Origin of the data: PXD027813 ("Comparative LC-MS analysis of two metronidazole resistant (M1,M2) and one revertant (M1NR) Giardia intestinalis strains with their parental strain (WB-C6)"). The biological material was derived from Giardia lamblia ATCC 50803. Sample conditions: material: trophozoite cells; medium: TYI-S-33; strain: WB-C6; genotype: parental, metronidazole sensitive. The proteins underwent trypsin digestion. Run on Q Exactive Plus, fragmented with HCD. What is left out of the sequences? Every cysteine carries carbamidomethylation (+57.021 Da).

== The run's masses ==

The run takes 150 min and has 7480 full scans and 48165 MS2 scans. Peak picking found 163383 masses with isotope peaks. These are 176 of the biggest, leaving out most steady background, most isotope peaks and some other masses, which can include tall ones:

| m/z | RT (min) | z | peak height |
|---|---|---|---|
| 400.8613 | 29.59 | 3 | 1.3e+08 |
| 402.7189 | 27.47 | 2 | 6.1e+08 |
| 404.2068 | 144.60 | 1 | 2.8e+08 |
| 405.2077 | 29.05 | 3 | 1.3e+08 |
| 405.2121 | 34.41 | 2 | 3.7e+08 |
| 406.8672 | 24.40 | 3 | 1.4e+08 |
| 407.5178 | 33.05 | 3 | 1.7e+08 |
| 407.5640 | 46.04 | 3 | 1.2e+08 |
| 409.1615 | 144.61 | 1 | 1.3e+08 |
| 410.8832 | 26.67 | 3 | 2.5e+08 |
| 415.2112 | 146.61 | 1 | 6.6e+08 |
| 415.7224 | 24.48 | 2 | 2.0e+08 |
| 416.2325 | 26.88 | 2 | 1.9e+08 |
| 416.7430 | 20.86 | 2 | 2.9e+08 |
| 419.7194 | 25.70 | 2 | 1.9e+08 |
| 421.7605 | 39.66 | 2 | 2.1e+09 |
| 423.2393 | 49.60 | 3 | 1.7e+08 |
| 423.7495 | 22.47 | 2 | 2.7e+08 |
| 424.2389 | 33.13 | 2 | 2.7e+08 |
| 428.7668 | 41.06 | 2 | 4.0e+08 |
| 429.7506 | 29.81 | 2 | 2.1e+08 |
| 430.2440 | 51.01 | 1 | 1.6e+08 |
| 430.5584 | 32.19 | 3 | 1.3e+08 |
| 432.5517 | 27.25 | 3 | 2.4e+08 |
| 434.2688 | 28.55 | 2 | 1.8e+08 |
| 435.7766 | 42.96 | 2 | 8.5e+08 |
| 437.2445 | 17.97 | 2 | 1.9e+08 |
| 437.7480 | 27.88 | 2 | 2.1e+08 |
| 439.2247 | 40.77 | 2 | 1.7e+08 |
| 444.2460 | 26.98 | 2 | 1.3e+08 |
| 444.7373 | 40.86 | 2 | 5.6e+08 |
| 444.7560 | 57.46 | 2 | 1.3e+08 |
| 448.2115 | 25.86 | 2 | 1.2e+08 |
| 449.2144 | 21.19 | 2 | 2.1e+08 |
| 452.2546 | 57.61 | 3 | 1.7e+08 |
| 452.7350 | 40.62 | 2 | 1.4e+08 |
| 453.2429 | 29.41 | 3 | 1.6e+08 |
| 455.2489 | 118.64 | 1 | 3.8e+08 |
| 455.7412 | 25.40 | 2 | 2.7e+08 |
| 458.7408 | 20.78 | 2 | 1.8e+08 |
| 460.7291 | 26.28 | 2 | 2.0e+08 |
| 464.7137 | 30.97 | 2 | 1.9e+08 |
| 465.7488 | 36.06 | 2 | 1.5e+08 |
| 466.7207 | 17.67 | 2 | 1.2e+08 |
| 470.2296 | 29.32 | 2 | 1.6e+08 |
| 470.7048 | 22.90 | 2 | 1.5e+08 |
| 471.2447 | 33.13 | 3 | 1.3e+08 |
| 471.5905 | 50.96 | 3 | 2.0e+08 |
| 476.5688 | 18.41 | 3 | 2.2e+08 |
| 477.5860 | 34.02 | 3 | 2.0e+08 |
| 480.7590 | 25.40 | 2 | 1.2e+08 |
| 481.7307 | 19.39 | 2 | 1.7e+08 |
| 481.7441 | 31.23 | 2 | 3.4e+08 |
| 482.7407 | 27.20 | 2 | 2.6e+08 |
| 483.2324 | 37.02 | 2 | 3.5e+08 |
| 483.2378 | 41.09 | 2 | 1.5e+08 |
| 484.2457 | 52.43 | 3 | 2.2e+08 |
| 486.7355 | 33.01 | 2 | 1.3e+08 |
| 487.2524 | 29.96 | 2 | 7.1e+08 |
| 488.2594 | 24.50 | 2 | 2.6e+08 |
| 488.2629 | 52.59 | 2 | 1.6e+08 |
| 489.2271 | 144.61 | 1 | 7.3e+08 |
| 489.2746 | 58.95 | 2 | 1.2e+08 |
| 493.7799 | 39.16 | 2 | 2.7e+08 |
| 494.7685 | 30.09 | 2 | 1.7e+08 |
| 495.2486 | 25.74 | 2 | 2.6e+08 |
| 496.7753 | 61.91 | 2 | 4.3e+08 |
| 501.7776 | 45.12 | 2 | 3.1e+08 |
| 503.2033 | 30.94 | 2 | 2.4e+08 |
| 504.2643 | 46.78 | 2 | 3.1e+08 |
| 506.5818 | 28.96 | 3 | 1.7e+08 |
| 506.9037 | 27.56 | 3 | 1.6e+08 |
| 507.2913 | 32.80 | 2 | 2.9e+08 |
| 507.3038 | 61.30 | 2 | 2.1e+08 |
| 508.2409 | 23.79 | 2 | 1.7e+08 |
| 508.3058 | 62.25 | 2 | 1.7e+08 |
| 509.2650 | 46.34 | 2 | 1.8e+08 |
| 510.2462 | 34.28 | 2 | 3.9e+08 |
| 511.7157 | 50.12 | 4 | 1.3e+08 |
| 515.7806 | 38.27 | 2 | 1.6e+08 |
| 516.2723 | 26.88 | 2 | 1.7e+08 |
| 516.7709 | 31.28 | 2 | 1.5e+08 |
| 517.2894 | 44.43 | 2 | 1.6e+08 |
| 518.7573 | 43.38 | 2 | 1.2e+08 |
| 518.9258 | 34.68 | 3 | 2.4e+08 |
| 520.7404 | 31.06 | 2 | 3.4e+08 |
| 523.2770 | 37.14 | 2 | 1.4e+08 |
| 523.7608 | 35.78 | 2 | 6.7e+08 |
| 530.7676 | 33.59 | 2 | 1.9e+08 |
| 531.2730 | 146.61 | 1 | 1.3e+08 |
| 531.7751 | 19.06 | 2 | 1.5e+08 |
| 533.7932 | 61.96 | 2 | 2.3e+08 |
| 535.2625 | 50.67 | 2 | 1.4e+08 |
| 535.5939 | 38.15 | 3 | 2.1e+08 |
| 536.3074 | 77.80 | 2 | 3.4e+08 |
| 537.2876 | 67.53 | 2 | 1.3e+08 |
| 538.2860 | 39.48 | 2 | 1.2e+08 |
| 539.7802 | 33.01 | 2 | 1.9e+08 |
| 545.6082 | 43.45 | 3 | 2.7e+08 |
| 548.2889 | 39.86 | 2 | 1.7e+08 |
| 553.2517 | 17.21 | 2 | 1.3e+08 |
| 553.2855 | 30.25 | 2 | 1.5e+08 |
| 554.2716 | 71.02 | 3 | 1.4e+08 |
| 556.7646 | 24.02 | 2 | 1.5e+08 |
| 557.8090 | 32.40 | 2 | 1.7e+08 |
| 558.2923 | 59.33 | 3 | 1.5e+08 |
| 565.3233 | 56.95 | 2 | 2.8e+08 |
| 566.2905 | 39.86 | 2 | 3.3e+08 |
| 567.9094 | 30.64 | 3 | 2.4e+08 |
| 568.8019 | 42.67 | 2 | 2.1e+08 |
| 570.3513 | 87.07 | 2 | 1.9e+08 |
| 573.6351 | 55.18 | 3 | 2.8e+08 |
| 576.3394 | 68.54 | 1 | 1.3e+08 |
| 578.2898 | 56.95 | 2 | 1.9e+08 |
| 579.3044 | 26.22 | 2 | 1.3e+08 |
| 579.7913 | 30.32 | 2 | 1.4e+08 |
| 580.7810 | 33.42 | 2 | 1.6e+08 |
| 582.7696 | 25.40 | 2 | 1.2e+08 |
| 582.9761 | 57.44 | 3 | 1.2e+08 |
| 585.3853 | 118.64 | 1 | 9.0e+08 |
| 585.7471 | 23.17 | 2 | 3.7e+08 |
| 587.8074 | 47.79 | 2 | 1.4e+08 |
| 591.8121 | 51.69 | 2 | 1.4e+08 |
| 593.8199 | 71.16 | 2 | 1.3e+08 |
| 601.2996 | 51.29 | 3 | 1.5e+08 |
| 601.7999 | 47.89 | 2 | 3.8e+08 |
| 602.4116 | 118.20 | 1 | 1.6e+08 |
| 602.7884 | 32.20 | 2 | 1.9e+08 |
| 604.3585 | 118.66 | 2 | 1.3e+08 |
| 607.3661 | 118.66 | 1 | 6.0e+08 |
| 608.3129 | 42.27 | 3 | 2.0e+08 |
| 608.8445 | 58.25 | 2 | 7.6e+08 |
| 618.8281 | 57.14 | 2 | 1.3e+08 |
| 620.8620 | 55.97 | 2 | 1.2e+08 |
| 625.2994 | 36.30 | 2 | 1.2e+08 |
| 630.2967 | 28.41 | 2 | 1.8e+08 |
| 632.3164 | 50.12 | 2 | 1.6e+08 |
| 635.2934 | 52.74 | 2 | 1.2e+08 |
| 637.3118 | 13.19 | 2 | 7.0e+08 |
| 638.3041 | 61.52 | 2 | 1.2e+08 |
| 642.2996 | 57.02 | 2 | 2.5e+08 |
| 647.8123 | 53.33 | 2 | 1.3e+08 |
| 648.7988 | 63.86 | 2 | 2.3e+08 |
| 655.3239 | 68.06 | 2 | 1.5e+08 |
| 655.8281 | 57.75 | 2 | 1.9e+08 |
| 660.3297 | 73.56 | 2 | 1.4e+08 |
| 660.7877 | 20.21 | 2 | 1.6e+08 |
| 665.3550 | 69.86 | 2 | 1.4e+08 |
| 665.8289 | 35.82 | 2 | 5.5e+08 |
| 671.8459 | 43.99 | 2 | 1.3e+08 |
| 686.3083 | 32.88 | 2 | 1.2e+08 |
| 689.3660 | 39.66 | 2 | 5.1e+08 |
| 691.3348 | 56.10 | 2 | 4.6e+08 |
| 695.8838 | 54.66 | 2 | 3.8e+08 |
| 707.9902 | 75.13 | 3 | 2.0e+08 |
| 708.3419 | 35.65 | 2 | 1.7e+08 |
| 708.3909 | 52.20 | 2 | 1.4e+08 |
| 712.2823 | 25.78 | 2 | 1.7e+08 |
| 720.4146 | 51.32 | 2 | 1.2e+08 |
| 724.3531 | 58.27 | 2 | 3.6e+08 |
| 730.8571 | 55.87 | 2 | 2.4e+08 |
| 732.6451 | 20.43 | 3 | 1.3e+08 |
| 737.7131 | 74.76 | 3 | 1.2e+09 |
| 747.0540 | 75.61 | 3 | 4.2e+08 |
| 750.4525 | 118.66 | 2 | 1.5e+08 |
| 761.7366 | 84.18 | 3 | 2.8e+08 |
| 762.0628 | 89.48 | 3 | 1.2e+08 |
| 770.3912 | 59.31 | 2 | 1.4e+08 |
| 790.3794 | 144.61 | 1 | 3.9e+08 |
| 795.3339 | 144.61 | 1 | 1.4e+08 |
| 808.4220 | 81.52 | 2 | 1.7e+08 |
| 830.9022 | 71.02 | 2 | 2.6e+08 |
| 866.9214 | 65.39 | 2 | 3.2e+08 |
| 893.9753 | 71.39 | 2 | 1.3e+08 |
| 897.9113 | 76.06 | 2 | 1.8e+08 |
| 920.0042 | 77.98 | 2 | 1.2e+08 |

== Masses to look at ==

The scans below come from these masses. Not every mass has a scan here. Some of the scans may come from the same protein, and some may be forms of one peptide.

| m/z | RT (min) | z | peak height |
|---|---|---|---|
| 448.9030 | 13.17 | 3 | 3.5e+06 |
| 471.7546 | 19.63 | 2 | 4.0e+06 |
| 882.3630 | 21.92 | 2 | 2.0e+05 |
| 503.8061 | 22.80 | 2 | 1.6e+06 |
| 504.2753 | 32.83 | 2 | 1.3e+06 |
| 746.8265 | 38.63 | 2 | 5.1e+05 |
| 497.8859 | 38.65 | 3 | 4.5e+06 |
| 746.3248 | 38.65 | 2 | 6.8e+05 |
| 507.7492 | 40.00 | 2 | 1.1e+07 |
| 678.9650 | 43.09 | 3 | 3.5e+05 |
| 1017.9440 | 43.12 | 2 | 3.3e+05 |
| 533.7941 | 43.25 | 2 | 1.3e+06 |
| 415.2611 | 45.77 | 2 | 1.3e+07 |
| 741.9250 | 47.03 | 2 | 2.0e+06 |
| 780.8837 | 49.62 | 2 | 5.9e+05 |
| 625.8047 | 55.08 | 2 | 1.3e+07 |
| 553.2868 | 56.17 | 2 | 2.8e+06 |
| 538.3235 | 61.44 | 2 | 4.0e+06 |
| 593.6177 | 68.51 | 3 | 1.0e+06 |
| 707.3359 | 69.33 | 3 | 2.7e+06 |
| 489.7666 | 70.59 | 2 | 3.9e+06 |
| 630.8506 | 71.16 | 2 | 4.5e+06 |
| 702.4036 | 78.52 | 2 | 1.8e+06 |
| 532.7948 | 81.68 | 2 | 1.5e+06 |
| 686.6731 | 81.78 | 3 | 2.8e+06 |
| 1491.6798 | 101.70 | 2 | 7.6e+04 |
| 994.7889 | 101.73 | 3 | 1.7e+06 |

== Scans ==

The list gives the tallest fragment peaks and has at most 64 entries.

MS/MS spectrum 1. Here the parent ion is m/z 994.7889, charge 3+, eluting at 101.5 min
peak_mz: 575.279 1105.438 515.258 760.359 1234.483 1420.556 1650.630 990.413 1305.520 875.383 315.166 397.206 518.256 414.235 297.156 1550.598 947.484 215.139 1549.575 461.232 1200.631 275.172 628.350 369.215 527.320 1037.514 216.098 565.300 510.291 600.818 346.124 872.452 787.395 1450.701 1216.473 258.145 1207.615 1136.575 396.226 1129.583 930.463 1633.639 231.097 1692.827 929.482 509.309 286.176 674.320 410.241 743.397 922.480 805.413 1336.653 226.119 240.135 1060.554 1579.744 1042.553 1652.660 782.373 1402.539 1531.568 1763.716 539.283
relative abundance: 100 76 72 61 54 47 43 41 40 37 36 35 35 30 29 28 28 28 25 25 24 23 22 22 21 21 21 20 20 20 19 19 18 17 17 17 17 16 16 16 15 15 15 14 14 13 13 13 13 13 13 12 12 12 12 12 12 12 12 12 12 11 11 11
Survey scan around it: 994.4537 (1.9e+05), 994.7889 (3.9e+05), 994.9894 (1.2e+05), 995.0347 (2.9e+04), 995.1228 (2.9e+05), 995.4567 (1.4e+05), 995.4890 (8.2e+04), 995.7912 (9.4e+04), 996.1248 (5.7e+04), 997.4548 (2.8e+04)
Annotated peaks:
* 275.172 = y2
* 461.232 = y4
* 518.256 = y5
* 575.279 = y6
* 760.359 = y8
* 875.383 = y9
* 990.413 = y10
* 1105.438 = y11
* 1234.483 = y12
* 1305.520 = y13
* 1420.556 = y14
* 1549.575 = y15
* 1650.630 = y16
* 1763.716 = y17
* 216.098 = b2
* 315.166 = b3
* 414.235 = b4
* 527.320 = b5
* 743.397 = b7
* 947.484 = b9
* 258.145 = y2-NH3
* 1216.473 = y12-H2O
* 1402.539 = y14-H2O
* 1531.568 = y15-H2O
* 297.156 = b3-H2O
* 396.226 = b4-H2O
* 397.206 = b4-NH3
* 509.309 = b5-H2O
* 510.291 = b5-NH3
* 872.452 = b8-H2O
* 929.482 = b9-H2O
* 930.463 = b9-NH3
* 1042.553 = b10-H2O
* 1129.583 = b11-H2O
* 1200.631 = b12-H2O
* 215.139 = int. IT
* 231.097 = int. TE
* 286.176 = int. SVV
* 346.124 = int. TED
Peptide call: QSVVITDFGLSALTEDAEDDDGQGGGEQK at M+1 (0.99)

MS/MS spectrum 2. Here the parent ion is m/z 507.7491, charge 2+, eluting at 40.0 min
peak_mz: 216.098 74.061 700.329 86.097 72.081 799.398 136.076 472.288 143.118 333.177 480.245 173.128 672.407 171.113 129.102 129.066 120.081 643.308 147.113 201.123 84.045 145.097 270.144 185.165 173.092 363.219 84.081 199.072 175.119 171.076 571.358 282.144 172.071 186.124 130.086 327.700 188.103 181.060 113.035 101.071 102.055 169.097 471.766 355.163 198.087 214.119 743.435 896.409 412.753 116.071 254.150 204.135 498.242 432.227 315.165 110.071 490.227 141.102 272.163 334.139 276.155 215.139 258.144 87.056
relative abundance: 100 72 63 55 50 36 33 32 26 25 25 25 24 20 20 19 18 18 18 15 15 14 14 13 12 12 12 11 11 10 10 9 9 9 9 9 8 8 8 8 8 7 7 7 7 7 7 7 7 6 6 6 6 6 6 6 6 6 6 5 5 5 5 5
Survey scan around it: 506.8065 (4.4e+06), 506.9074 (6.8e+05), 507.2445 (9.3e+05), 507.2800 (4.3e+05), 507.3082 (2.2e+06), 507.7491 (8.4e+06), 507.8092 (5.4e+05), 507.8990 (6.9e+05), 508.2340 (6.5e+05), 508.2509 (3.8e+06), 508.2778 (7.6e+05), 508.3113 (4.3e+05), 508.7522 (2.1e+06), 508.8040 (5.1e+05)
Annotated peaks:
* 147.113 = y1
* 276.155 = y2
* 333.177 = y3
* 480.245 = y4
* 643.308 = y5
* 700.329 = y6
* 799.398 = y7
* 216.098 = b2
* 315.165 = b3
* 129.102 = y1-H2O
* 130.086 = y1-NH3
* 258.144 = y2-H2O
* 896.409 = y8-NH3
* 198.087 = b2-H2O
* 199.072 = b2-NH3
* 355.163 = b4-NH3
* 74.061 = a1
* 188.103 = a2
* 186.124 = int. NV-CO
* 214.119 = int. NV
* 334.139 = int. FGE
* 72.081 = imm V
* 84.045 = imm E-H2O
* 84.081 = imm K-NH3
* 87.056 = imm N
* 102.055 = imm E
* 120.081 = imm F
* 136.076 = imm Y
Peptide call: TNVGYFGEK (0.99)

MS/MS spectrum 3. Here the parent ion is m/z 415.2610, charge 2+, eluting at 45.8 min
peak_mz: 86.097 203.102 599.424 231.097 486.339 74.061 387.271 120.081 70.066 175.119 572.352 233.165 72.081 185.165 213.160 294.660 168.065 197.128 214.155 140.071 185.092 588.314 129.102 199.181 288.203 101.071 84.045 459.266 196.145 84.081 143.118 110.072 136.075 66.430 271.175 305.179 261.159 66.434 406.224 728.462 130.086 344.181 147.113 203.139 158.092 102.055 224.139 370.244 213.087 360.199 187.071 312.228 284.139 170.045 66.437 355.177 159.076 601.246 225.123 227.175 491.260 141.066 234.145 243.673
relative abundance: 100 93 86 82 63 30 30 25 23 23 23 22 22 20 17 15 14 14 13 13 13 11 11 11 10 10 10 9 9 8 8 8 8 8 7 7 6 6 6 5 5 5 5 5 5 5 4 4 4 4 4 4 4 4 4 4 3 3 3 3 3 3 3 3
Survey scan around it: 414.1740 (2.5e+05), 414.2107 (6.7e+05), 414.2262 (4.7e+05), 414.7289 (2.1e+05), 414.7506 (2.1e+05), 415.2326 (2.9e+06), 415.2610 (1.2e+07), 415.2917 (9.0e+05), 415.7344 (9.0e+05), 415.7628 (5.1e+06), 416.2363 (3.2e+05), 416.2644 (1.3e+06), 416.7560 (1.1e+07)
Annotated peaks:
* 175.119 = y1
* 288.203 = y2
* 387.271 = y3
* 486.339 = y4
* 243.673 = y4²⁺
* 599.424 = y5
* 728.462 = y6
* 231.097 = b2
* 344.181 = b3
* 158.092 = y1-NH3
* 271.175 = y2-NH3
* 370.244 = y3-NH3
* 213.087 = b2-H2O
* 74.061 = a1
* 203.102 = a2
* 185.165 = int. IV-CO
* 213.160 = int. IV
* 312.228 = int. IVV
* 72.081 = imm V
* 84.045 = imm E-H2O
* 86.097 = imm L/I
* 102.055 = imm E
Peptide call: TEIVVLR (0.99)

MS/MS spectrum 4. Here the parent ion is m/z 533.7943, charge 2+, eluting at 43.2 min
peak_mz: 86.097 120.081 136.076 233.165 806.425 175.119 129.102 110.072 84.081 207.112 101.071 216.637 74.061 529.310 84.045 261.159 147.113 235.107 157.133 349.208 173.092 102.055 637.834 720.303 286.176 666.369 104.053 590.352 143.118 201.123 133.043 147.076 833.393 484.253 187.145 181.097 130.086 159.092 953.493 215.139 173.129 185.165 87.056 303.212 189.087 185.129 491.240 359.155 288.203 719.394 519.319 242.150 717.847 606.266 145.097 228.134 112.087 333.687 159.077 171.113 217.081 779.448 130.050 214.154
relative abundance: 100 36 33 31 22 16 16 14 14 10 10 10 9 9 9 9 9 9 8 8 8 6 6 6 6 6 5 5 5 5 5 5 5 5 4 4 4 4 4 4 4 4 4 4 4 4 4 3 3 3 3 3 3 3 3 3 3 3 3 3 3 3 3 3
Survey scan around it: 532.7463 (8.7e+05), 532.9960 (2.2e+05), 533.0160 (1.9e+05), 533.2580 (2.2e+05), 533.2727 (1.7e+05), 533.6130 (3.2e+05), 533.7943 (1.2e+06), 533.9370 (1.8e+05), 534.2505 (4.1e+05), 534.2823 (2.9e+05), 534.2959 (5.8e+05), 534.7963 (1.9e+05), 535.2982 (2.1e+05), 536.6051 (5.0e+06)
Annotated peaks:
* 147.113 = y1
* 349.208 = y3
* 519.319 = y5
* 590.352 = y6
* 719.394 = y7
* 806.425 = y8
* 953.493 = y9
* 261.159 = b2
* 129.102 = y1-H2O
* 130.086 = y1-NH3
* 233.165 = a2
* 143.118 = int. AV-CO
* 171.113 = int. AV
* 173.129 = int. VT-CO
* 189.087 = int. SE-CO
* 201.123 = int. VT
* 207.112 = int. FS-CO
* 217.081 = int. SE
* 235.107 = int. FS
* 242.150 = int. AAV
* 359.155 = int. SEAA
* 74.061 = imm T
* 84.045 = imm E-H2O
* 84.081 = imm K-NH3
* 86.097 = imm L/I
* 102.055 = imm E
* 120.081 = imm F
Peptide call: LFSEAAVTTK (0.99)

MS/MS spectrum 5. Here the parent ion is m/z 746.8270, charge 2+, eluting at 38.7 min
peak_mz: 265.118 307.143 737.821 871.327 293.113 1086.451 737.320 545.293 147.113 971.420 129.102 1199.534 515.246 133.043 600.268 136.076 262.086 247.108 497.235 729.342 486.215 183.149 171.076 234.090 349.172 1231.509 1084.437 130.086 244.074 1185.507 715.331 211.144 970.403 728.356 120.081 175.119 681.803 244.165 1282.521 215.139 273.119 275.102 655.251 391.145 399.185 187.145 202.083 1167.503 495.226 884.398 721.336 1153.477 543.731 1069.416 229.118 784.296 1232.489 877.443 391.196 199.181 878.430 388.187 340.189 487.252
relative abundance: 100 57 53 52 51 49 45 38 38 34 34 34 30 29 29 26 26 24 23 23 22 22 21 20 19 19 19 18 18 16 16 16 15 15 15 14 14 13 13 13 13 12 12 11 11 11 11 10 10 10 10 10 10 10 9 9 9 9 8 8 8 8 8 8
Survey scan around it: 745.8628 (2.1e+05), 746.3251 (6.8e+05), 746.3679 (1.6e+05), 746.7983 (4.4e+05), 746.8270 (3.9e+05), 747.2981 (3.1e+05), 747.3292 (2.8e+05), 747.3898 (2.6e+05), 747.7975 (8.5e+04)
Annotated peaks:
* 147.113 = y1
* 307.143 = y2
* 721.336 = y5
* 884.398 = y6
* 971.420 = y7
* 486.215 = y7²⁺
* 1086.451 = y8
* 543.731 = y8²⁺
* 1199.534 = y9
* 600.268 = y9²⁺
* 681.803 = y10²⁺
* 293.113 = b2
* 1185.507 = b9
* 129.102 = y1-H2O
* 130.086 = y1-NH3
* 1069.416 = y8-NH3
* 275.102 = b2-H2O
* 388.187 = b3-H2O
* 1167.503 = b9-H2O
* 265.118 = a2
* 737.320 = parent-H2O²⁺
* 229.118 = int. LD
* 133.043 = imm C(cam)
* 136.076 = imm Y
* 737.821 = parent-H2O²⁺ 13C
Peptide call: EYLDSYREECK at M+1 (0.99)

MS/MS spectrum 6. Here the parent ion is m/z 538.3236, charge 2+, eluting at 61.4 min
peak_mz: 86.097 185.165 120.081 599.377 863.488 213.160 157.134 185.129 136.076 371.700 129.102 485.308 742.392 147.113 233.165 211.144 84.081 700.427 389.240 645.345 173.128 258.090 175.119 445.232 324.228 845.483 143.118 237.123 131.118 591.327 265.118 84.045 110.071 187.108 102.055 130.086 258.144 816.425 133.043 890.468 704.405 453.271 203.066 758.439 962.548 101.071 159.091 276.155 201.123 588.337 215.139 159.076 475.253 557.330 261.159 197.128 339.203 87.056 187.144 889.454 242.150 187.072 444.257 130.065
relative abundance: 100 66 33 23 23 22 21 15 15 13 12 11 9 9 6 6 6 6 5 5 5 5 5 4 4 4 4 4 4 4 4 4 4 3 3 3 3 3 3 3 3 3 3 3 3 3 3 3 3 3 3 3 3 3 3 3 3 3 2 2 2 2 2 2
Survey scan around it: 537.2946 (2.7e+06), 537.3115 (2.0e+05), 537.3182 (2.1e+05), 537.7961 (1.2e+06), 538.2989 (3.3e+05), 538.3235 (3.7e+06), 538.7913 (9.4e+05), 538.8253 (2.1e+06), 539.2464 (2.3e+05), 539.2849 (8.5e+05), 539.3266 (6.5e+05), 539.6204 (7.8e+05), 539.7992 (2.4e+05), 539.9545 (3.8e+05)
Annotated peaks:
* 147.113 = y1
* 276.155 = y2
* 389.240 = y3
* 599.377 = y5
* 700.427 = y6
* 863.488 = y7
* 962.548 = y8
* 213.160 = b2
* 129.102 = y1-H2O
* 130.086 = y1-NH3
* 258.144 = y2-H2O
* 845.483 = y7-H2O
* 185.165 = a2
* 211.144 = int. PL
* 237.123 = int. YT-CO
* 265.118 = int. YT
* 324.228 = int. PLI
* 453.271 = int. PLIE
* 475.253 = int. YTPL
* 84.045 = imm E-H2O
* 84.081 = imm K-NH3
* 86.097 = imm L/I
* 102.055 = imm E
* 136.076 = imm Y
Peptide call: LVYTPLIEK (0.99)

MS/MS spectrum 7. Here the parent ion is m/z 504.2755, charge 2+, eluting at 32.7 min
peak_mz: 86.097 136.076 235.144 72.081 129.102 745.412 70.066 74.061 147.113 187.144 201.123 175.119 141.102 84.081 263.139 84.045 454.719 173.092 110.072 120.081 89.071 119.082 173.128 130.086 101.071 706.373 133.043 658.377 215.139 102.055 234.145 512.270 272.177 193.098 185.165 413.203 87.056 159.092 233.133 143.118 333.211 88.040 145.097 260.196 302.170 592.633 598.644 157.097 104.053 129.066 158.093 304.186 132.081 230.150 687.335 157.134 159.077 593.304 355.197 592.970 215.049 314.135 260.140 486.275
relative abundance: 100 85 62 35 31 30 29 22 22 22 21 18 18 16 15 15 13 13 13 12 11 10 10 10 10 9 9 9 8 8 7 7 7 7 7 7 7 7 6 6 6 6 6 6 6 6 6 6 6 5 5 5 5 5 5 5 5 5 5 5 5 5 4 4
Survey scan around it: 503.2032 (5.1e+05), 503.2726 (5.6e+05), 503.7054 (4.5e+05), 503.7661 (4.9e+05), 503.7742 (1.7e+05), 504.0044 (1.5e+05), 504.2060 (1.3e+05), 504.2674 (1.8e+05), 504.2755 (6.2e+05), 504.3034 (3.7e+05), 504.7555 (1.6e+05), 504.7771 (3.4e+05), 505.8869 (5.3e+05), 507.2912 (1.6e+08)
Annotated peaks:
* 147.113 = y1
* 234.145 = y2
* 333.211 = y3
* 658.377 = y6
* 745.412 = y7
* 263.139 = b2
* 129.102 = y1-H2O
* 130.086 = y1-NH3
* 235.144 = a2
* 314.135 = int. SPE
* 413.203 = int. VSPE
* 512.270 = int. PEVVS
* 70.066 = imm P
* 72.081 = imm V
* 84.045 = imm E-H2O
* 84.081 = imm K-NH3
* 102.055 = imm E
* 136.076 = imm Y
Peptide call: YVSPEVVSK (0.65) or other (0.35)

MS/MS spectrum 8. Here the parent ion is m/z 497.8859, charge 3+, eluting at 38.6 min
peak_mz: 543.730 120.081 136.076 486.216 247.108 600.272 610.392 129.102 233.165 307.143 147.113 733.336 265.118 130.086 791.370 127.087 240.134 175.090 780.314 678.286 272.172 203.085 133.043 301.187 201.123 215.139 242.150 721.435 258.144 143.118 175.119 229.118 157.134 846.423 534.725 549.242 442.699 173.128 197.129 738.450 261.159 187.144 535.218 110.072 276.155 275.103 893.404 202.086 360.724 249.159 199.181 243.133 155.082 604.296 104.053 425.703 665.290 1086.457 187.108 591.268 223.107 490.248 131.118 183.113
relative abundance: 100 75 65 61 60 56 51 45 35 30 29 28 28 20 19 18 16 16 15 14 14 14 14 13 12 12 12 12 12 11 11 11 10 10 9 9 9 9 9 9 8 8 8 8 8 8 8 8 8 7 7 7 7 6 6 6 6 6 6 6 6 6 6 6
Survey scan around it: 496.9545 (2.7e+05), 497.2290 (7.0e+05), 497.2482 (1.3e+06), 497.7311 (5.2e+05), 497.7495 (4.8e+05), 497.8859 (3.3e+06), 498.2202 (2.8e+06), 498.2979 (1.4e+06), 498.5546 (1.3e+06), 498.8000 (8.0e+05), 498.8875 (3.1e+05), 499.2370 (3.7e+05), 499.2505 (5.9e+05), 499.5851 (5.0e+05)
Annotated peaks:
* 147.113 = y1
* 307.143 = y2
* 442.699 = y6²⁺
* 486.216 = y7²⁺
* 1086.457 = y8
* 543.730 = y8²⁺
* 600.272 = y9²⁺
* 129.102 = y1-H2O
* 130.086 = y1-NH3
* 534.725 = y8-H2O²⁺
* 535.218 = y8-NH3²⁺
* 591.268 = y9-H2O²⁺
* 275.103 = b2-H2O
* 265.118 = a2
* 133.043 = imm C(cam)
* 136.076 = imm Y
Peptide call: EYLDSYREECK (0.99)
Probably co-isolated: FLENVDEK (2+), giving b2 261.159, y2 276.155, y4 490.248, y5 604.296, y6 733.336, y7 846.423

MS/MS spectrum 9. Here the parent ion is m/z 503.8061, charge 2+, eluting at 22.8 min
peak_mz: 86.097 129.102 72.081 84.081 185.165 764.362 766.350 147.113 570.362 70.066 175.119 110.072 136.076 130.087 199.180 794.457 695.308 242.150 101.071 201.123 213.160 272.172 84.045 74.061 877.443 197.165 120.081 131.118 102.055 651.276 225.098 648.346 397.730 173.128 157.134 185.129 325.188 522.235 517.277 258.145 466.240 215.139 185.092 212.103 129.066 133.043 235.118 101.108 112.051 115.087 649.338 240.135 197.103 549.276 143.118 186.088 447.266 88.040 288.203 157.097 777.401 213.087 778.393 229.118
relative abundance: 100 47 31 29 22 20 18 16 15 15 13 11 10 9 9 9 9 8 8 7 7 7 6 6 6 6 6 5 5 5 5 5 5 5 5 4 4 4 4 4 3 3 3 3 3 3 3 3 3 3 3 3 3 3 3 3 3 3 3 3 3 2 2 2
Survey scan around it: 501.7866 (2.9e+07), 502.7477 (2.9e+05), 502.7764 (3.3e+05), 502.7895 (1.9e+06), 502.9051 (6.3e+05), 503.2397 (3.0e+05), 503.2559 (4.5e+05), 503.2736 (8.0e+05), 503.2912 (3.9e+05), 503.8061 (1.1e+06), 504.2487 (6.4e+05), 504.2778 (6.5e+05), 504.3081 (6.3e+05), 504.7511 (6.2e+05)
Annotated peaks:
* 147.113 = y1
* 570.362 = y5
* 794.457 = y7
* 397.730 = y7²⁺
* 447.266 = y8²⁺
* 213.160 = b2
* 648.346 = b6
* 129.102 = y1-H2O
* 130.087 = y1-NH3
* 185.165 = a2
* 197.103 = int. SH-CO
* 212.103 = int. PN
* 225.098 = int. SH
* 235.118 = int. HP
* 325.188 = int. PNI
* 70.066 = imm P
* 72.081 = imm V
* 84.081 = imm K-NH3
* 86.097 = imm L/I
* 101.108 = imm K
* 110.072 = imm H
Peptide call: LVSHPNIVK (0.99)

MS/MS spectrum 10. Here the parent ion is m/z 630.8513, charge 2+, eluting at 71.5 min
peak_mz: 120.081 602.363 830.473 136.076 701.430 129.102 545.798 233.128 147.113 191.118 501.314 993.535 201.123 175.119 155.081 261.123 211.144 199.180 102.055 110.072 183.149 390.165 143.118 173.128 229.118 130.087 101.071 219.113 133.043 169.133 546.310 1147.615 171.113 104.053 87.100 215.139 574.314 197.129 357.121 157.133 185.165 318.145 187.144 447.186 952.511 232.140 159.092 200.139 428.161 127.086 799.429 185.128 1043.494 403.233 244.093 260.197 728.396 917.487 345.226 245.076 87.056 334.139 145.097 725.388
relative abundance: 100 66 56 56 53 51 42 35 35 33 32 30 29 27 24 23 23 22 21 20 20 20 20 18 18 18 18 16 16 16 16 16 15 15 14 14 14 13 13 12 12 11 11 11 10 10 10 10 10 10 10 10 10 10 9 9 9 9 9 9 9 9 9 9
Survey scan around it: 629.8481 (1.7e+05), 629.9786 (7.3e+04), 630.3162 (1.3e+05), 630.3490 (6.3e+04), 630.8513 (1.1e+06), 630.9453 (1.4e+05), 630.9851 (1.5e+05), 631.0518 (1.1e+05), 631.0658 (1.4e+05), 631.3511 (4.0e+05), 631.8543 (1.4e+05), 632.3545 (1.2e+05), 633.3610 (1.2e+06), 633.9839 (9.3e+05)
Annotated peaks:
* 175.119 = y1
* 232.140 = y2
* 345.226 = y3
* 501.314 = y5
* 602.363 = y6
* 701.430 = y7
* 830.473 = y8
* 993.535 = y9
* 545.798 = y10²⁺
* 1147.615 = y11
* 574.314 = y11²⁺
* 171.113 = b2
* 143.118 = a2
* 318.145 = int. GPY
* 390.165 = int. PYE
* 447.186 = int. GPYE
* 102.055 = imm E
* 136.076 = imm Y
Peptide call: IGPYEVTGVLGR (0.99)

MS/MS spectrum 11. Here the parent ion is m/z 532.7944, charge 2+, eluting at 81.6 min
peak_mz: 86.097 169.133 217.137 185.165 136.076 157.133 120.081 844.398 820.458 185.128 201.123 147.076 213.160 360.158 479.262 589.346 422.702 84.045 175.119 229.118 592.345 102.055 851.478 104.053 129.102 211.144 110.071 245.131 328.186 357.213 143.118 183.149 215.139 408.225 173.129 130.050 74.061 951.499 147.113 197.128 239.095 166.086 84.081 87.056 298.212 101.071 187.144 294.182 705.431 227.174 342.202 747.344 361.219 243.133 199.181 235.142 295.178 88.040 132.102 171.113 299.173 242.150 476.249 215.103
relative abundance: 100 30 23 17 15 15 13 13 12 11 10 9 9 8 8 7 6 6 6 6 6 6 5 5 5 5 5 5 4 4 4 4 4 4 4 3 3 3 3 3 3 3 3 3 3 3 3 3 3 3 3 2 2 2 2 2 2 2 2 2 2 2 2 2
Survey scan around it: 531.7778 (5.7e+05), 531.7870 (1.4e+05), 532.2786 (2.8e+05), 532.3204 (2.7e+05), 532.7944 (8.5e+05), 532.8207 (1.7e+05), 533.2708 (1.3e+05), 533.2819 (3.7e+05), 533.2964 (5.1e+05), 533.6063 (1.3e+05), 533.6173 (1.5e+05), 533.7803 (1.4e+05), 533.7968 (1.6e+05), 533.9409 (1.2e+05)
Annotated peaks:
* 147.113 = y1
* 294.182 = y2
* 408.225 = y3
* 479.262 = y4
* 592.345 = y5
* 705.431 = y6
* 820.458 = y7
* 951.499 = y8
* 476.249 = y8²⁺
* 245.131 = b2
* 360.158 = b3
* 129.102 = y1-H2O
* 217.137 = a2
* 157.133 = int. IA-CO
* 185.128 = int. IA
* 199.181 = int. II-CO
* 201.123 = int. DI-CO
* 227.174 = int. II
* 229.118 = int. DI
* 298.212 = int. IIA
* 299.173 = int. IAN
* 342.202 = int. DII
* 84.081 = imm K-NH3
* 86.097 = imm L/I
* 87.056 = imm N
* 88.040 = imm D
* 104.053 = imm M
* 120.081 = imm F
Peptide call: LMDIIANFK (0.99)

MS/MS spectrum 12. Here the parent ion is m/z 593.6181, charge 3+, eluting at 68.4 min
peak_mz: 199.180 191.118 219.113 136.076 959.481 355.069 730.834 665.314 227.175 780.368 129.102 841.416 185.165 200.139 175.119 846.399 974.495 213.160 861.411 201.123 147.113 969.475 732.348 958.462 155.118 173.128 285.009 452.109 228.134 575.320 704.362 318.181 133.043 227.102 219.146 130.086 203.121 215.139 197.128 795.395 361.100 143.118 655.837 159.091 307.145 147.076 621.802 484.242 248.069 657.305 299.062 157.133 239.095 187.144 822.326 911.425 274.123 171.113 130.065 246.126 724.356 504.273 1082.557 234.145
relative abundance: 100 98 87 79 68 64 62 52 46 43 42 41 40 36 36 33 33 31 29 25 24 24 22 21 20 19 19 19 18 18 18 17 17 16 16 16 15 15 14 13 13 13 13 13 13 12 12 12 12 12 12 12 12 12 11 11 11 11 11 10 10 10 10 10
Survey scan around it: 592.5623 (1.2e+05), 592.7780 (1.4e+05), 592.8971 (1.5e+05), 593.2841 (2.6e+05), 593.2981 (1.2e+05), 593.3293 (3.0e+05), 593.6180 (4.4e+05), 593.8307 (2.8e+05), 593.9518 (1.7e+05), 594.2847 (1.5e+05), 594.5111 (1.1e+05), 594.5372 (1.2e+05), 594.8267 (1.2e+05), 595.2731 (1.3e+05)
Annotated peaks:
* 175.119 = y1
* 504.273 = y4
* 575.320 = y5
* 704.362 = y6
* 841.416 = y7
* 969.475 = y8
* 1082.557 = y9
* 621.802 = y10²⁺
* 665.314 = y11²⁺
* 730.834 = y12²⁺
* 780.368 = y13²⁺
* 219.113 = b2
* 318.181 = b3
* 191.118 = a2
* 133.043 = imm C(cam)
Peptide call: AFVMSCLQHEAETVR at M+1 (0.99)

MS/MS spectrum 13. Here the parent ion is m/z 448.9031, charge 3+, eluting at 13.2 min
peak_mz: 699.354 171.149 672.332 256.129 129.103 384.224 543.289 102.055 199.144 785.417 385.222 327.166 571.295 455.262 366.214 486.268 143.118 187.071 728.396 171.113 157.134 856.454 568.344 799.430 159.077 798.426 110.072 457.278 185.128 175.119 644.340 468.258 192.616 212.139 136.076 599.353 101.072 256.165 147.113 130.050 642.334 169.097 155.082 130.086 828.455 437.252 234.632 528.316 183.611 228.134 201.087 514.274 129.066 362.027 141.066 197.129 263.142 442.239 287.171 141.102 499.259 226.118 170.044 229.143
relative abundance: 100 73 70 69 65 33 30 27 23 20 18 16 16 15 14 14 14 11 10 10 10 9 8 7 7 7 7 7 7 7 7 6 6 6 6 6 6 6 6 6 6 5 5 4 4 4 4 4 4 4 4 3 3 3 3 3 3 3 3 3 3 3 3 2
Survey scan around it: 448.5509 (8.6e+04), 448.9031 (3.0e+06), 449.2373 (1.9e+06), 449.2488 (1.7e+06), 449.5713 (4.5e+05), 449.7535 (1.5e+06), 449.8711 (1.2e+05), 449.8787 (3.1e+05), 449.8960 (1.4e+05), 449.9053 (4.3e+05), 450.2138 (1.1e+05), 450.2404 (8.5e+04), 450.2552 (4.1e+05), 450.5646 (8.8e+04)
Annotated peaks: none
Peptide call: not identified

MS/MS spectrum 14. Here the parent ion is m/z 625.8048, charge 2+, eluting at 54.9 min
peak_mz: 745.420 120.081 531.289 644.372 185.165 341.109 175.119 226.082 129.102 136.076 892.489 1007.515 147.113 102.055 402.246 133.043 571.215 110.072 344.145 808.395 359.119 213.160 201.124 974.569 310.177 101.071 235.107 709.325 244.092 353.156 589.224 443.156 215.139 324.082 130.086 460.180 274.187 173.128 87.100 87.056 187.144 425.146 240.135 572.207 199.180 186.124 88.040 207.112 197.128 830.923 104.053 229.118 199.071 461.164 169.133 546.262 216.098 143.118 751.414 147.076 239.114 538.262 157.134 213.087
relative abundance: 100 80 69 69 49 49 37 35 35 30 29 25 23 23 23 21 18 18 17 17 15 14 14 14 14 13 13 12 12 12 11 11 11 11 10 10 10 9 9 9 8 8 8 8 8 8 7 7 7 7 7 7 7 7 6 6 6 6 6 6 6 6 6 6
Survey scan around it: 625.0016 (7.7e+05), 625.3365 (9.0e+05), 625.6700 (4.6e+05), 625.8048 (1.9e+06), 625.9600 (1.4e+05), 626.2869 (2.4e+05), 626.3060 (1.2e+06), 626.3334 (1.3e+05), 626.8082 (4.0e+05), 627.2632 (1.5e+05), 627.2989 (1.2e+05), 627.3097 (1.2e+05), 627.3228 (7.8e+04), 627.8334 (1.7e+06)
Annotated peaks:
* 175.119 = y1
* 274.187 = y2
* 402.246 = y3
* 531.289 = y4
* 644.372 = y5
* 745.420 = y6
* 892.489 = y7
* 1007.515 = y8
* 244.092 = b2
* 359.119 = b3
* 226.082 = b2-H2O
* 341.109 = b3-H2O
* 589.224 = b5-H2O
* 102.055 = a1
* 216.098 = a2
* 187.144 = int. TI-CO
* 197.128 = int. TI-H2O
* 215.139 = int. TI
* 87.056 = imm N
* 88.040 = imm D
* 101.071 = imm Q
* 120.081 = imm F
Peptide call: ENDFTIEQVR (0.99)

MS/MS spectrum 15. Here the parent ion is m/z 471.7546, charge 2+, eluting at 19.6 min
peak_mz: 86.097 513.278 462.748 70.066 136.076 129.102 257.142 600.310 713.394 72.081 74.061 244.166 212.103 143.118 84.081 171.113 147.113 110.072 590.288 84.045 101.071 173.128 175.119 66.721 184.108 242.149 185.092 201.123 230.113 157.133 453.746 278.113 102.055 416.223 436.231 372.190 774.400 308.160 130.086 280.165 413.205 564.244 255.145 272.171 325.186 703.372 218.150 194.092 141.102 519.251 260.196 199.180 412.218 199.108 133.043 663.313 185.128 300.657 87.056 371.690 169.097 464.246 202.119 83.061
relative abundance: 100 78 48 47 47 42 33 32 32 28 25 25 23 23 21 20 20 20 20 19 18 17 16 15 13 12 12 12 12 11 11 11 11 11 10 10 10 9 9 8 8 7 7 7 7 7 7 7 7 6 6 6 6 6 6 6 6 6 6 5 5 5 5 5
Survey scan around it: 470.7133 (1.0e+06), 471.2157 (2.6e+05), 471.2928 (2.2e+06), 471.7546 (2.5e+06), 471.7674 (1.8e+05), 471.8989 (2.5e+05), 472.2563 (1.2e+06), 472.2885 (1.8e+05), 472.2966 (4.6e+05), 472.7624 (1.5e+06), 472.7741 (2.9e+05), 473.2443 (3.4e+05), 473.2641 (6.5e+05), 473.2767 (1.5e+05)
Annotated peaks:
* 175.119 = y1
* 272.171 = y2
* 416.223 = y4
* 513.278 = y5
* 257.142 = y5²⁺
* 600.310 = y6
* 300.657 = y6²⁺
* 713.394 = y7
* 230.113 = b2
* 255.145 = y2-NH3
* 212.103 = b2-H2O
* 325.186 = b3-H2O
* 412.218 = b4-H2O
* 413.205 = b4-NH3
* 101.071 = a1
* 202.119 = a2
* 462.748 = parent-H2O²⁺
* 173.128 = int. LS-CO
* 185.092 = int. SP
* 201.123 = int. LS
* 70.066 = imm P
* 74.061 = imm T
* 84.045 = imm Q-NH3
* 86.097 = imm L/I
Peptide call: QTLSPGSPR (0.99)

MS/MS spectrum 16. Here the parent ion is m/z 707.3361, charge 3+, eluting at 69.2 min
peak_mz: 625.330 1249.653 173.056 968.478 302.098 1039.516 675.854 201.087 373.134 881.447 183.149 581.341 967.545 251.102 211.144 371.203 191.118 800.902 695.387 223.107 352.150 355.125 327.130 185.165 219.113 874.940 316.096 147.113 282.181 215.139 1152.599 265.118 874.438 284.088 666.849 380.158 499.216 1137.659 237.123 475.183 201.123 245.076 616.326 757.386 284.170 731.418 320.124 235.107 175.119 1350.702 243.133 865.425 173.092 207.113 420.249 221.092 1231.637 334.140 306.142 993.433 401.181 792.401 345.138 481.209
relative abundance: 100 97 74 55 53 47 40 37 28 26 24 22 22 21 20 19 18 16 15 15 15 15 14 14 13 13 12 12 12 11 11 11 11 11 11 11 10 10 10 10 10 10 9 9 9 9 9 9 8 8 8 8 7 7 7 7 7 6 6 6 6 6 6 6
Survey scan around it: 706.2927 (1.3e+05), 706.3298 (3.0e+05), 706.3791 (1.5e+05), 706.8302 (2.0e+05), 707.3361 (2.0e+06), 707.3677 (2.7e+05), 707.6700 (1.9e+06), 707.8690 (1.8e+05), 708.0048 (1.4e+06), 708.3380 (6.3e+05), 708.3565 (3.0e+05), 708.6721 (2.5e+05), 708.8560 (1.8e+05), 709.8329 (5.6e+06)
Annotated peaks:
* 147.113 = y1
* 284.170 = y2
* 371.203 = y3
* 581.341 = y5
* 695.387 = y6
* 881.447 = y8
* 968.478 = y9
* 1039.516 = y10
* 1152.599 = y11
* 1249.653 = y12
* 625.330 = y12²⁺
* 1350.702 = y13
* 675.854 = y13²⁺
* 757.386 = y14²⁺
* 800.902 = y15²⁺
* 874.438 = y16²⁺
* 173.056 = b2
* 302.098 = b3
* 373.134 = b4
* 1231.637 = y12-H2O
* 616.326 = y12-H2O²⁺
* 666.849 = y13-H2O²⁺
* 865.425 = y16-H2O²⁺
* 284.088 = b3-H2O
* 355.125 = b4-H2O
* 345.138 = a4
* 173.092 = int. EA-CO
* 183.149 = int. PL-CO
* 191.118 = int. AF-CO
* 201.087 = int. EA
* 201.123 = int. IS
* 207.113 = int. FS-CO
* 211.144 = int. PL
* 219.113 = int. AF
* 223.107 = int. SY-CO
* 235.107 = int. FS
* 237.123 = int. YT-CO
* 245.076 = int. DE
* 251.102 = int. SY
* 265.118 = int. YT
* 282.181 = int. PLA
* 306.142 = int. AFS
* 334.140 = int. SYT-H2O
* 352.150 = int. SYT
* 499.216 = int. FSYT
* 874.940 = y16²⁺ 13C
Peptide call: GDEAFSYTPLASGENPISHK (0.99)

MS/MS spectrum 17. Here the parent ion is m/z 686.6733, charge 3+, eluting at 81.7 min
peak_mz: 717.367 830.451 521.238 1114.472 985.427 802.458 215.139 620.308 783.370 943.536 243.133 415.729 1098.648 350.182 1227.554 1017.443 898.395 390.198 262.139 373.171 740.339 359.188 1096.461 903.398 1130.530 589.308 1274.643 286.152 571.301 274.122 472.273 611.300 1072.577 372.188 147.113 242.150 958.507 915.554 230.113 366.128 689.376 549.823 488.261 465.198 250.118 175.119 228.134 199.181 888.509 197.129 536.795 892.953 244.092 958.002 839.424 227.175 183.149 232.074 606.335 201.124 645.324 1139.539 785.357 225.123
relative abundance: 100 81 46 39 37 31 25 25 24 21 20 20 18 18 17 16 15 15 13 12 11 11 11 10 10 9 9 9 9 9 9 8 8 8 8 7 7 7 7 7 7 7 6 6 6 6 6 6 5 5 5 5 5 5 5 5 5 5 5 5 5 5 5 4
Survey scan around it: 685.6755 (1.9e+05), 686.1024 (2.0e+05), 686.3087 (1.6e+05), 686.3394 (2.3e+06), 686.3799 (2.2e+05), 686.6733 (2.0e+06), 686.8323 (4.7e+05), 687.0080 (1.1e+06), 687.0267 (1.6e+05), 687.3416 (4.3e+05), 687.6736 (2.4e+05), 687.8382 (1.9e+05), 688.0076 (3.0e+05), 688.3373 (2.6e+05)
Annotated peaks:
* 147.113 = y1
* 262.139 = y2
* 390.198 = y3
* 521.238 = y4
* 620.308 = y5
* 783.370 = y6
* 898.395 = y7
* 985.427 = y8
* 1114.472 = y9
* 1227.554 = y10
* 488.261 = b4
* 589.308 = b5
* 717.367 = b6
* 359.188 = b6²⁺
* 830.451 = b7
* 415.729 = b7²⁺
* 943.536 = b8
* 472.273 = b8²⁺
* 1072.577 = b9
* 536.795 = b9²⁺
* 1274.643 = b11
* 372.188 = y3-H2O
* 373.171 = y3-NH3
* 1096.461 = y9-H2O
* 571.301 = b5-H2O
* 286.152 = b5-H2O²⁺
* 350.182 = b6-H2O²⁺
* 689.376 = a6
* 802.458 = a7
* 199.181 = int. IL-CO
* 215.139 = int. LE-CO
* 225.123 = int. LE-H2O
* 227.175 = int. IL
* 230.113 = int. TQ
* 242.150 = int. QI
* 243.133 = int. LE
* 244.092 = int. QD
* 366.128 = int. SDY
* 465.198 = int. SDYV
Peptide call: RPSFTQILESDYVMQDK at M+1 (0.99)

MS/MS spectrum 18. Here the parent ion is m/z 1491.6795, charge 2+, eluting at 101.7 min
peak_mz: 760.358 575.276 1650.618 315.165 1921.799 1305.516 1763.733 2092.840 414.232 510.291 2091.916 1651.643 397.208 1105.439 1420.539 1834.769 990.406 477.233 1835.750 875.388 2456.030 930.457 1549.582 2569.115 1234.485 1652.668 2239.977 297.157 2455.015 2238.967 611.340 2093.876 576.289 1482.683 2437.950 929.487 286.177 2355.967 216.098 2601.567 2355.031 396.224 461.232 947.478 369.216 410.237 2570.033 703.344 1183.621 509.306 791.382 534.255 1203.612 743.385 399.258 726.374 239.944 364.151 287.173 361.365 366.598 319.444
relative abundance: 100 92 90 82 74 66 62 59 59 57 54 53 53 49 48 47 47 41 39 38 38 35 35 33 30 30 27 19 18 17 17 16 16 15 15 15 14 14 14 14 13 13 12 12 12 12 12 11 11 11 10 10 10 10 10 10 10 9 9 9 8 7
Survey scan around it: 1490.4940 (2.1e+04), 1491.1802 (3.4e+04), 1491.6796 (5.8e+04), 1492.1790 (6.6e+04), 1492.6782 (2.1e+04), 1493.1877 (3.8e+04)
Annotated peaks:
* 461.232 = y4
* 575.276 = y6
* 703.344 = y7
* 760.358 = y8
* 875.388 = y9
* 990.406 = y10
* 1105.439 = y11
* 1234.485 = y12
* 1305.516 = y13
* 1420.539 = y14
* 1549.582 = y15
* 1650.618 = y16
* 1763.733 = y17
* 1834.769 = y18
* 1921.799 = y19
* 2091.916 = y21
* 2238.967 = y22
* 2455.015 = y24
* 216.098 = b2
* 315.165 = b3
* 414.232 = b4
* 743.385 = b7
* 947.478 = b9
* 297.157 = b3-H2O
* 396.224 = b4-H2O
* 397.208 = b4-NH3
* 509.306 = b5-H2O
* 510.291 = b5-NH3
* 611.340 = b6-NH3
* 726.374 = b7-NH3
* 929.487 = b9-H2O
* 930.457 = b9-NH3
* 287.173 = a3
* 1482.683 = parent-NH3²⁺
* 286.177 = int. SVV
* 364.151 = int. TDF
* 399.258 = int. SVVI
* 477.233 = int. ITDF
* 2239.977 = y22 13C
* 2456.030 = y24 13C
Peptide call: QSVVITDFGLSALTEDAEDDDGQGGGEQK at M+1 (0.99)

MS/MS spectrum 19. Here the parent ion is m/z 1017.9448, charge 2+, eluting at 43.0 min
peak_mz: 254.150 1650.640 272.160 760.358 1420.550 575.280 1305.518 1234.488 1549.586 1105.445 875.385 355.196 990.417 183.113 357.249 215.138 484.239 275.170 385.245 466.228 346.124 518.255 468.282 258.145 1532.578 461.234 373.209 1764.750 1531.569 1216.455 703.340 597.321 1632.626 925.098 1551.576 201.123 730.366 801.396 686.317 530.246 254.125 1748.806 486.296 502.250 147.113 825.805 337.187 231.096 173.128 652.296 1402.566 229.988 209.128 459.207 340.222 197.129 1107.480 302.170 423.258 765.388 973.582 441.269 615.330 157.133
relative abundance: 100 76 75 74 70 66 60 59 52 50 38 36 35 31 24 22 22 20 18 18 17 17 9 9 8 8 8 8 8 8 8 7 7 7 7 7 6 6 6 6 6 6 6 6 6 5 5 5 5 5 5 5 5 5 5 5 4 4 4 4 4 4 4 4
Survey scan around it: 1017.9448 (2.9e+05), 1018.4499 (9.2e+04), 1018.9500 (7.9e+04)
Annotated peaks:
* 147.113 = y1
* 275.170 = y2
* 461.234 = y4
* 518.255 = y5
* 575.280 = y6
* 703.340 = y7
* 760.358 = y8
* 875.385 = y9
* 990.417 = y10
* 1105.445 = y11
* 1234.488 = y12
* 1305.518 = y13
* 1420.550 = y14
* 1549.586 = y15
* 1650.640 = y16
* 201.123 = b2
* 272.160 = b3
* 385.245 = b4
* 486.296 = b5
* 615.330 = b6
* 730.366 = b7
* 801.396 = b8
* 258.145 = y2-NH3
* 686.317 = y7-NH3
* 1216.455 = y12-H2O
* 1531.569 = y15-H2O
* 1532.578 = y15-NH3
* 1632.626 = y16-H2O
* 183.113 = b2-H2O
* 254.150 = b3-H2O
* 468.282 = b5-H2O
* 597.321 = b6-H2O
* 173.128 = a2
* 357.249 = a4
* 197.129 = int. LT-H2O
* 215.138 = int. LT
* 231.096 = int. TE
* 346.124 = int. TED
* 373.209 = int. SALT
* 459.207 = int. LTED
Peptide call: LSALTEDAEDDDGQGGGEQK (0.99)

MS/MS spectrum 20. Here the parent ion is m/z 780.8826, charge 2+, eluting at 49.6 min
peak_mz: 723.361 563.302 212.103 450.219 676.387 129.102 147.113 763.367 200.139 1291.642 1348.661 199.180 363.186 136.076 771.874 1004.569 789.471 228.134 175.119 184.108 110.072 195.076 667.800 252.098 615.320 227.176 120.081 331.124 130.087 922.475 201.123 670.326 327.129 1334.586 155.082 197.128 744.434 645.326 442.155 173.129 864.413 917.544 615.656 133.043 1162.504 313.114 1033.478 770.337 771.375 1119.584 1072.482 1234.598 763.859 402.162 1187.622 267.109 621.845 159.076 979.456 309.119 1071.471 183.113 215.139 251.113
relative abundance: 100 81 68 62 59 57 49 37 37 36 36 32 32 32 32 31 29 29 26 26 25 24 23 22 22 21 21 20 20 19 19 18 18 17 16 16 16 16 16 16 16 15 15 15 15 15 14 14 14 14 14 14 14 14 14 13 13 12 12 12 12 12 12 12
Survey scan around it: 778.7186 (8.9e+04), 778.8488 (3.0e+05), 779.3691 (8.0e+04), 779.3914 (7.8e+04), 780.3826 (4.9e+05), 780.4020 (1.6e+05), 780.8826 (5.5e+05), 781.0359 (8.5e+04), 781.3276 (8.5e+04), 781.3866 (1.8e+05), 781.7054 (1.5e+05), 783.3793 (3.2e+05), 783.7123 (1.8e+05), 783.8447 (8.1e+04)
Annotated peaks: none
Peptide call: none found

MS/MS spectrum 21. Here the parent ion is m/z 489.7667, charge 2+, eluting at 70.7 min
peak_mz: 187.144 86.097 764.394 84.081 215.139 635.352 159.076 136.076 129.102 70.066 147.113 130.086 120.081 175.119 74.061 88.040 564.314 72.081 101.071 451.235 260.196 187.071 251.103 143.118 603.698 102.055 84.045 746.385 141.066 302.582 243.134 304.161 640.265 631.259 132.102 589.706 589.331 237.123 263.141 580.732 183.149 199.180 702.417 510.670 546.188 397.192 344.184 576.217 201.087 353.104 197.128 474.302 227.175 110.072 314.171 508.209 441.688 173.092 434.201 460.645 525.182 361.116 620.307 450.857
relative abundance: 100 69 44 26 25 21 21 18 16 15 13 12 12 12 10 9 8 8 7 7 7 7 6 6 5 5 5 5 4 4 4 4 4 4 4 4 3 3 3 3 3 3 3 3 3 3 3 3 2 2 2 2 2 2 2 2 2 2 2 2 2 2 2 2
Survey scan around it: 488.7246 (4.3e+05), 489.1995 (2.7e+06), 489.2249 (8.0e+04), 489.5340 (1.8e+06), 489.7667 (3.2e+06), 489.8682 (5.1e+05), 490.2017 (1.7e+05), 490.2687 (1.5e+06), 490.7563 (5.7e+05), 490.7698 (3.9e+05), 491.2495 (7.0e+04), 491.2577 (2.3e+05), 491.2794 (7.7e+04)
Annotated peaks:
* 175.119 = y1
* 304.161 = y2
* 564.314 = y4
* 635.352 = y5
* 764.394 = y6
* 215.139 = b2
* 344.184 = b3
* 434.201 = y3-NH3
* 746.385 = y6-H2O
* 197.128 = b2-H2O
* 74.061 = a1
* 187.144 = a2
* 173.092 = int. EA-CO
* 201.087 = int. EA
* 243.134 = int. LE
* 314.171 = int. LEA
* 84.045 = imm E-H2O
* 86.097 = imm L/I
* 102.055 = imm E
* 120.081 = imm F
Peptide call: TLEALFER (0.99)

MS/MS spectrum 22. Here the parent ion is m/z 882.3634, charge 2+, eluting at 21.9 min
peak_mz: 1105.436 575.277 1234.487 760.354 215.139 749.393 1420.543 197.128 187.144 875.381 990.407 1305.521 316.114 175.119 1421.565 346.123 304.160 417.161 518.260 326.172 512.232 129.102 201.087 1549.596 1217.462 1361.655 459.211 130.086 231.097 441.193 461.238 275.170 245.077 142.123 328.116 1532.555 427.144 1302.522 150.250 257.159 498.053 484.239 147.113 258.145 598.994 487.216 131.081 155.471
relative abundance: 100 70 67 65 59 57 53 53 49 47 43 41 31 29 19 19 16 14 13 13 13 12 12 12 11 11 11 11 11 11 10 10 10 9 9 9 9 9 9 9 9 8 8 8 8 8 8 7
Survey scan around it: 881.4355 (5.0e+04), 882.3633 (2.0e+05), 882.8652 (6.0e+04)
Against scan 19, the neutral mass is about 271.16 Da lighter. Shared peaks include that scan's y8, y9, y10, y11, y12, y13, y14 and y15. Moved by the same mass: scan 19's b5 to 215.139 (b2 here), b7 to 459.211 (b4 here).
Annotated peaks:
* 147.113 = y1
* 275.170 = y2
* 461.238 = y4
* 518.260 = y5
* 575.277 = y6
* 760.354 = y8
* 875.381 = y9
* 990.407 = y10
* 1105.436 = y11
* 1234.487 = y12
* 1305.521 = y13
* 1420.543 = y14
* 1549.596 = y15
* 215.139 = b2
* 459.211 = b4
* 129.102 = y1-H2O
* 130.086 = y1-NH3
* 257.159 = y2-H2O
* 258.145 = y2-NH3
* 1217.462 = y12-NH3
* 1532.555 = y15-NH3
* 197.128 = b2-H2O
* 326.172 = b3-H2O
* 441.193 = b4-H2O
* 512.232 = b5-H2O
* 187.144 = a2
* 201.087 = int. AE
* 231.097 = int. TE
* 245.077 = int. ED
* 316.114 = int. EDA
* 328.116 = int. TED-H2O
* 346.123 = int. TED
* 417.161 = int. TEDA
Peptide call: LTEDAEDDDGQGGGEQK (0.99)

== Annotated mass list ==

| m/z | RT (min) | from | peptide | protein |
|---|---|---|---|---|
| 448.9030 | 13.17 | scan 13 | unknown | - |
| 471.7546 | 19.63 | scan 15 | QTLSPGSPR | Vacuolar ATP synthase subunit H (A8BHG1) |
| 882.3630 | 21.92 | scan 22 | LTEDAEDDDGQGGGEQK | non-specific serine/threonine protein kinase (A0A644FBG0) |
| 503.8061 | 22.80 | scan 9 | LVSHPNIVK | non-specific serine/threonine protein kinase (A0A644FBG0) |
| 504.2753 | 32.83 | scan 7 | YVSPEVVSK (uncertain) | non-specific serine/threonine protein kinase (A0A644FBG0), if the peptide is right |
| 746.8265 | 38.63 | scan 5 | EYLDSYREECK at M+1 | non-specific serine/threonine protein kinase (A0A644FBG0) |
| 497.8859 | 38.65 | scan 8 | EYLDSYREECK | non-specific serine/threonine protein kinase (A0A644FBG0) |
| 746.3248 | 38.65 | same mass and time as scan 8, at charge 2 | EYLDSYREECK | non-specific serine/threonine protein kinase (A0A644FBG0) |
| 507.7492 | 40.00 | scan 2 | TNVGYFGEK | non-specific serine/threonine protein kinase (A0A644FBG0) |
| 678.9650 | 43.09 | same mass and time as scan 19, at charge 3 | LSALTEDAEDDDGQGGGEQK | non-specific serine/threonine protein kinase (A0A644FBG0) |
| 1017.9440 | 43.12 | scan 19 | LSALTEDAEDDDGQGGGEQK | non-specific serine/threonine protein kinase (A0A644FBG0) |
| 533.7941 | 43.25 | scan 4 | LFSEAAVTTK | Vacuolar ATP synthase subunit H (A8BHG1) |
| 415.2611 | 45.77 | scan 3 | TEIVVLR | non-specific serine/threonine protein kinase (A0A644FBG0) |
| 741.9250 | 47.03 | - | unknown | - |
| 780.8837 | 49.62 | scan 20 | unknown | - |
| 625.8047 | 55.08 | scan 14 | ENDFTIEQVR | non-specific serine/threonine protein kinase (A0A644FBG0) |
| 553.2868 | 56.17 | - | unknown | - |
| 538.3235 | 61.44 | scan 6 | LVYTPLIEK | Vacuolar ATP synthase subunit H (A8BHG1) |
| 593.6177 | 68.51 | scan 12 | AFVMSCLQHEAETVR at M+1 | Vacuolar ATP synthase subunit H (A8BHG1) |
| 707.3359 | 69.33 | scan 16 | GDEAFSYTPLASGENPISHK | Vacuolar ATP synthase subunit H (A8BHG1) |
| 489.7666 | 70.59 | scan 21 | TLEALFER | non-specific serine/threonine protein kinase (A0A644FBG0) |
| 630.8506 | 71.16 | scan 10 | IGPYEVTGVLGR | non-specific serine/threonine protein kinase (A0A644FBG0) |
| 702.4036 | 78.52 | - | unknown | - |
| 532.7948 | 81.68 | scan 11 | LMDIIANFK | Vacuolar ATP synthase subunit H (A8BHG1) |
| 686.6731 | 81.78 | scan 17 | RPSFTQILESDYVMQDK at M+1 | non-specific serine/threonine protein kinase (A0A644FBG0) |
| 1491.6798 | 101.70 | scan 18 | QSVVITDFGLSALTEDAEDDDGQGGGEQK at M+1 | non-specific serine/threonine protein kinase (A0A644FBG0) |
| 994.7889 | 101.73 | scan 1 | QSVVITDFGLSALTEDAEDDDGQGGGEQK at M+1 | non-specific serine/threonine protein kinase (A0A644FBG0) |

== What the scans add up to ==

- Scans 1, 2, 3, 5, 8, 9, 10, 14, 17, 18, 19, 21 and 22: 11 peptides of non-specific serine/threonine protein kinase (GL50803_0016235, A0A644FBG0). These scans cover residues 6-17, 56-71, 100-109, 144-172, 200-208, 232-239 and 276-303 of its 338 residues. Scan 7 may belong here too.
- Scans 4, 6, 11, 12, 15 and 16: 6 peptides of Vacuolar ATP synthase subunit H (GL50803_0014961, A8BHG1). These scans cover residues 41-50, 125-144, 182-199, 259-267 and 498-512 of its 530 residues.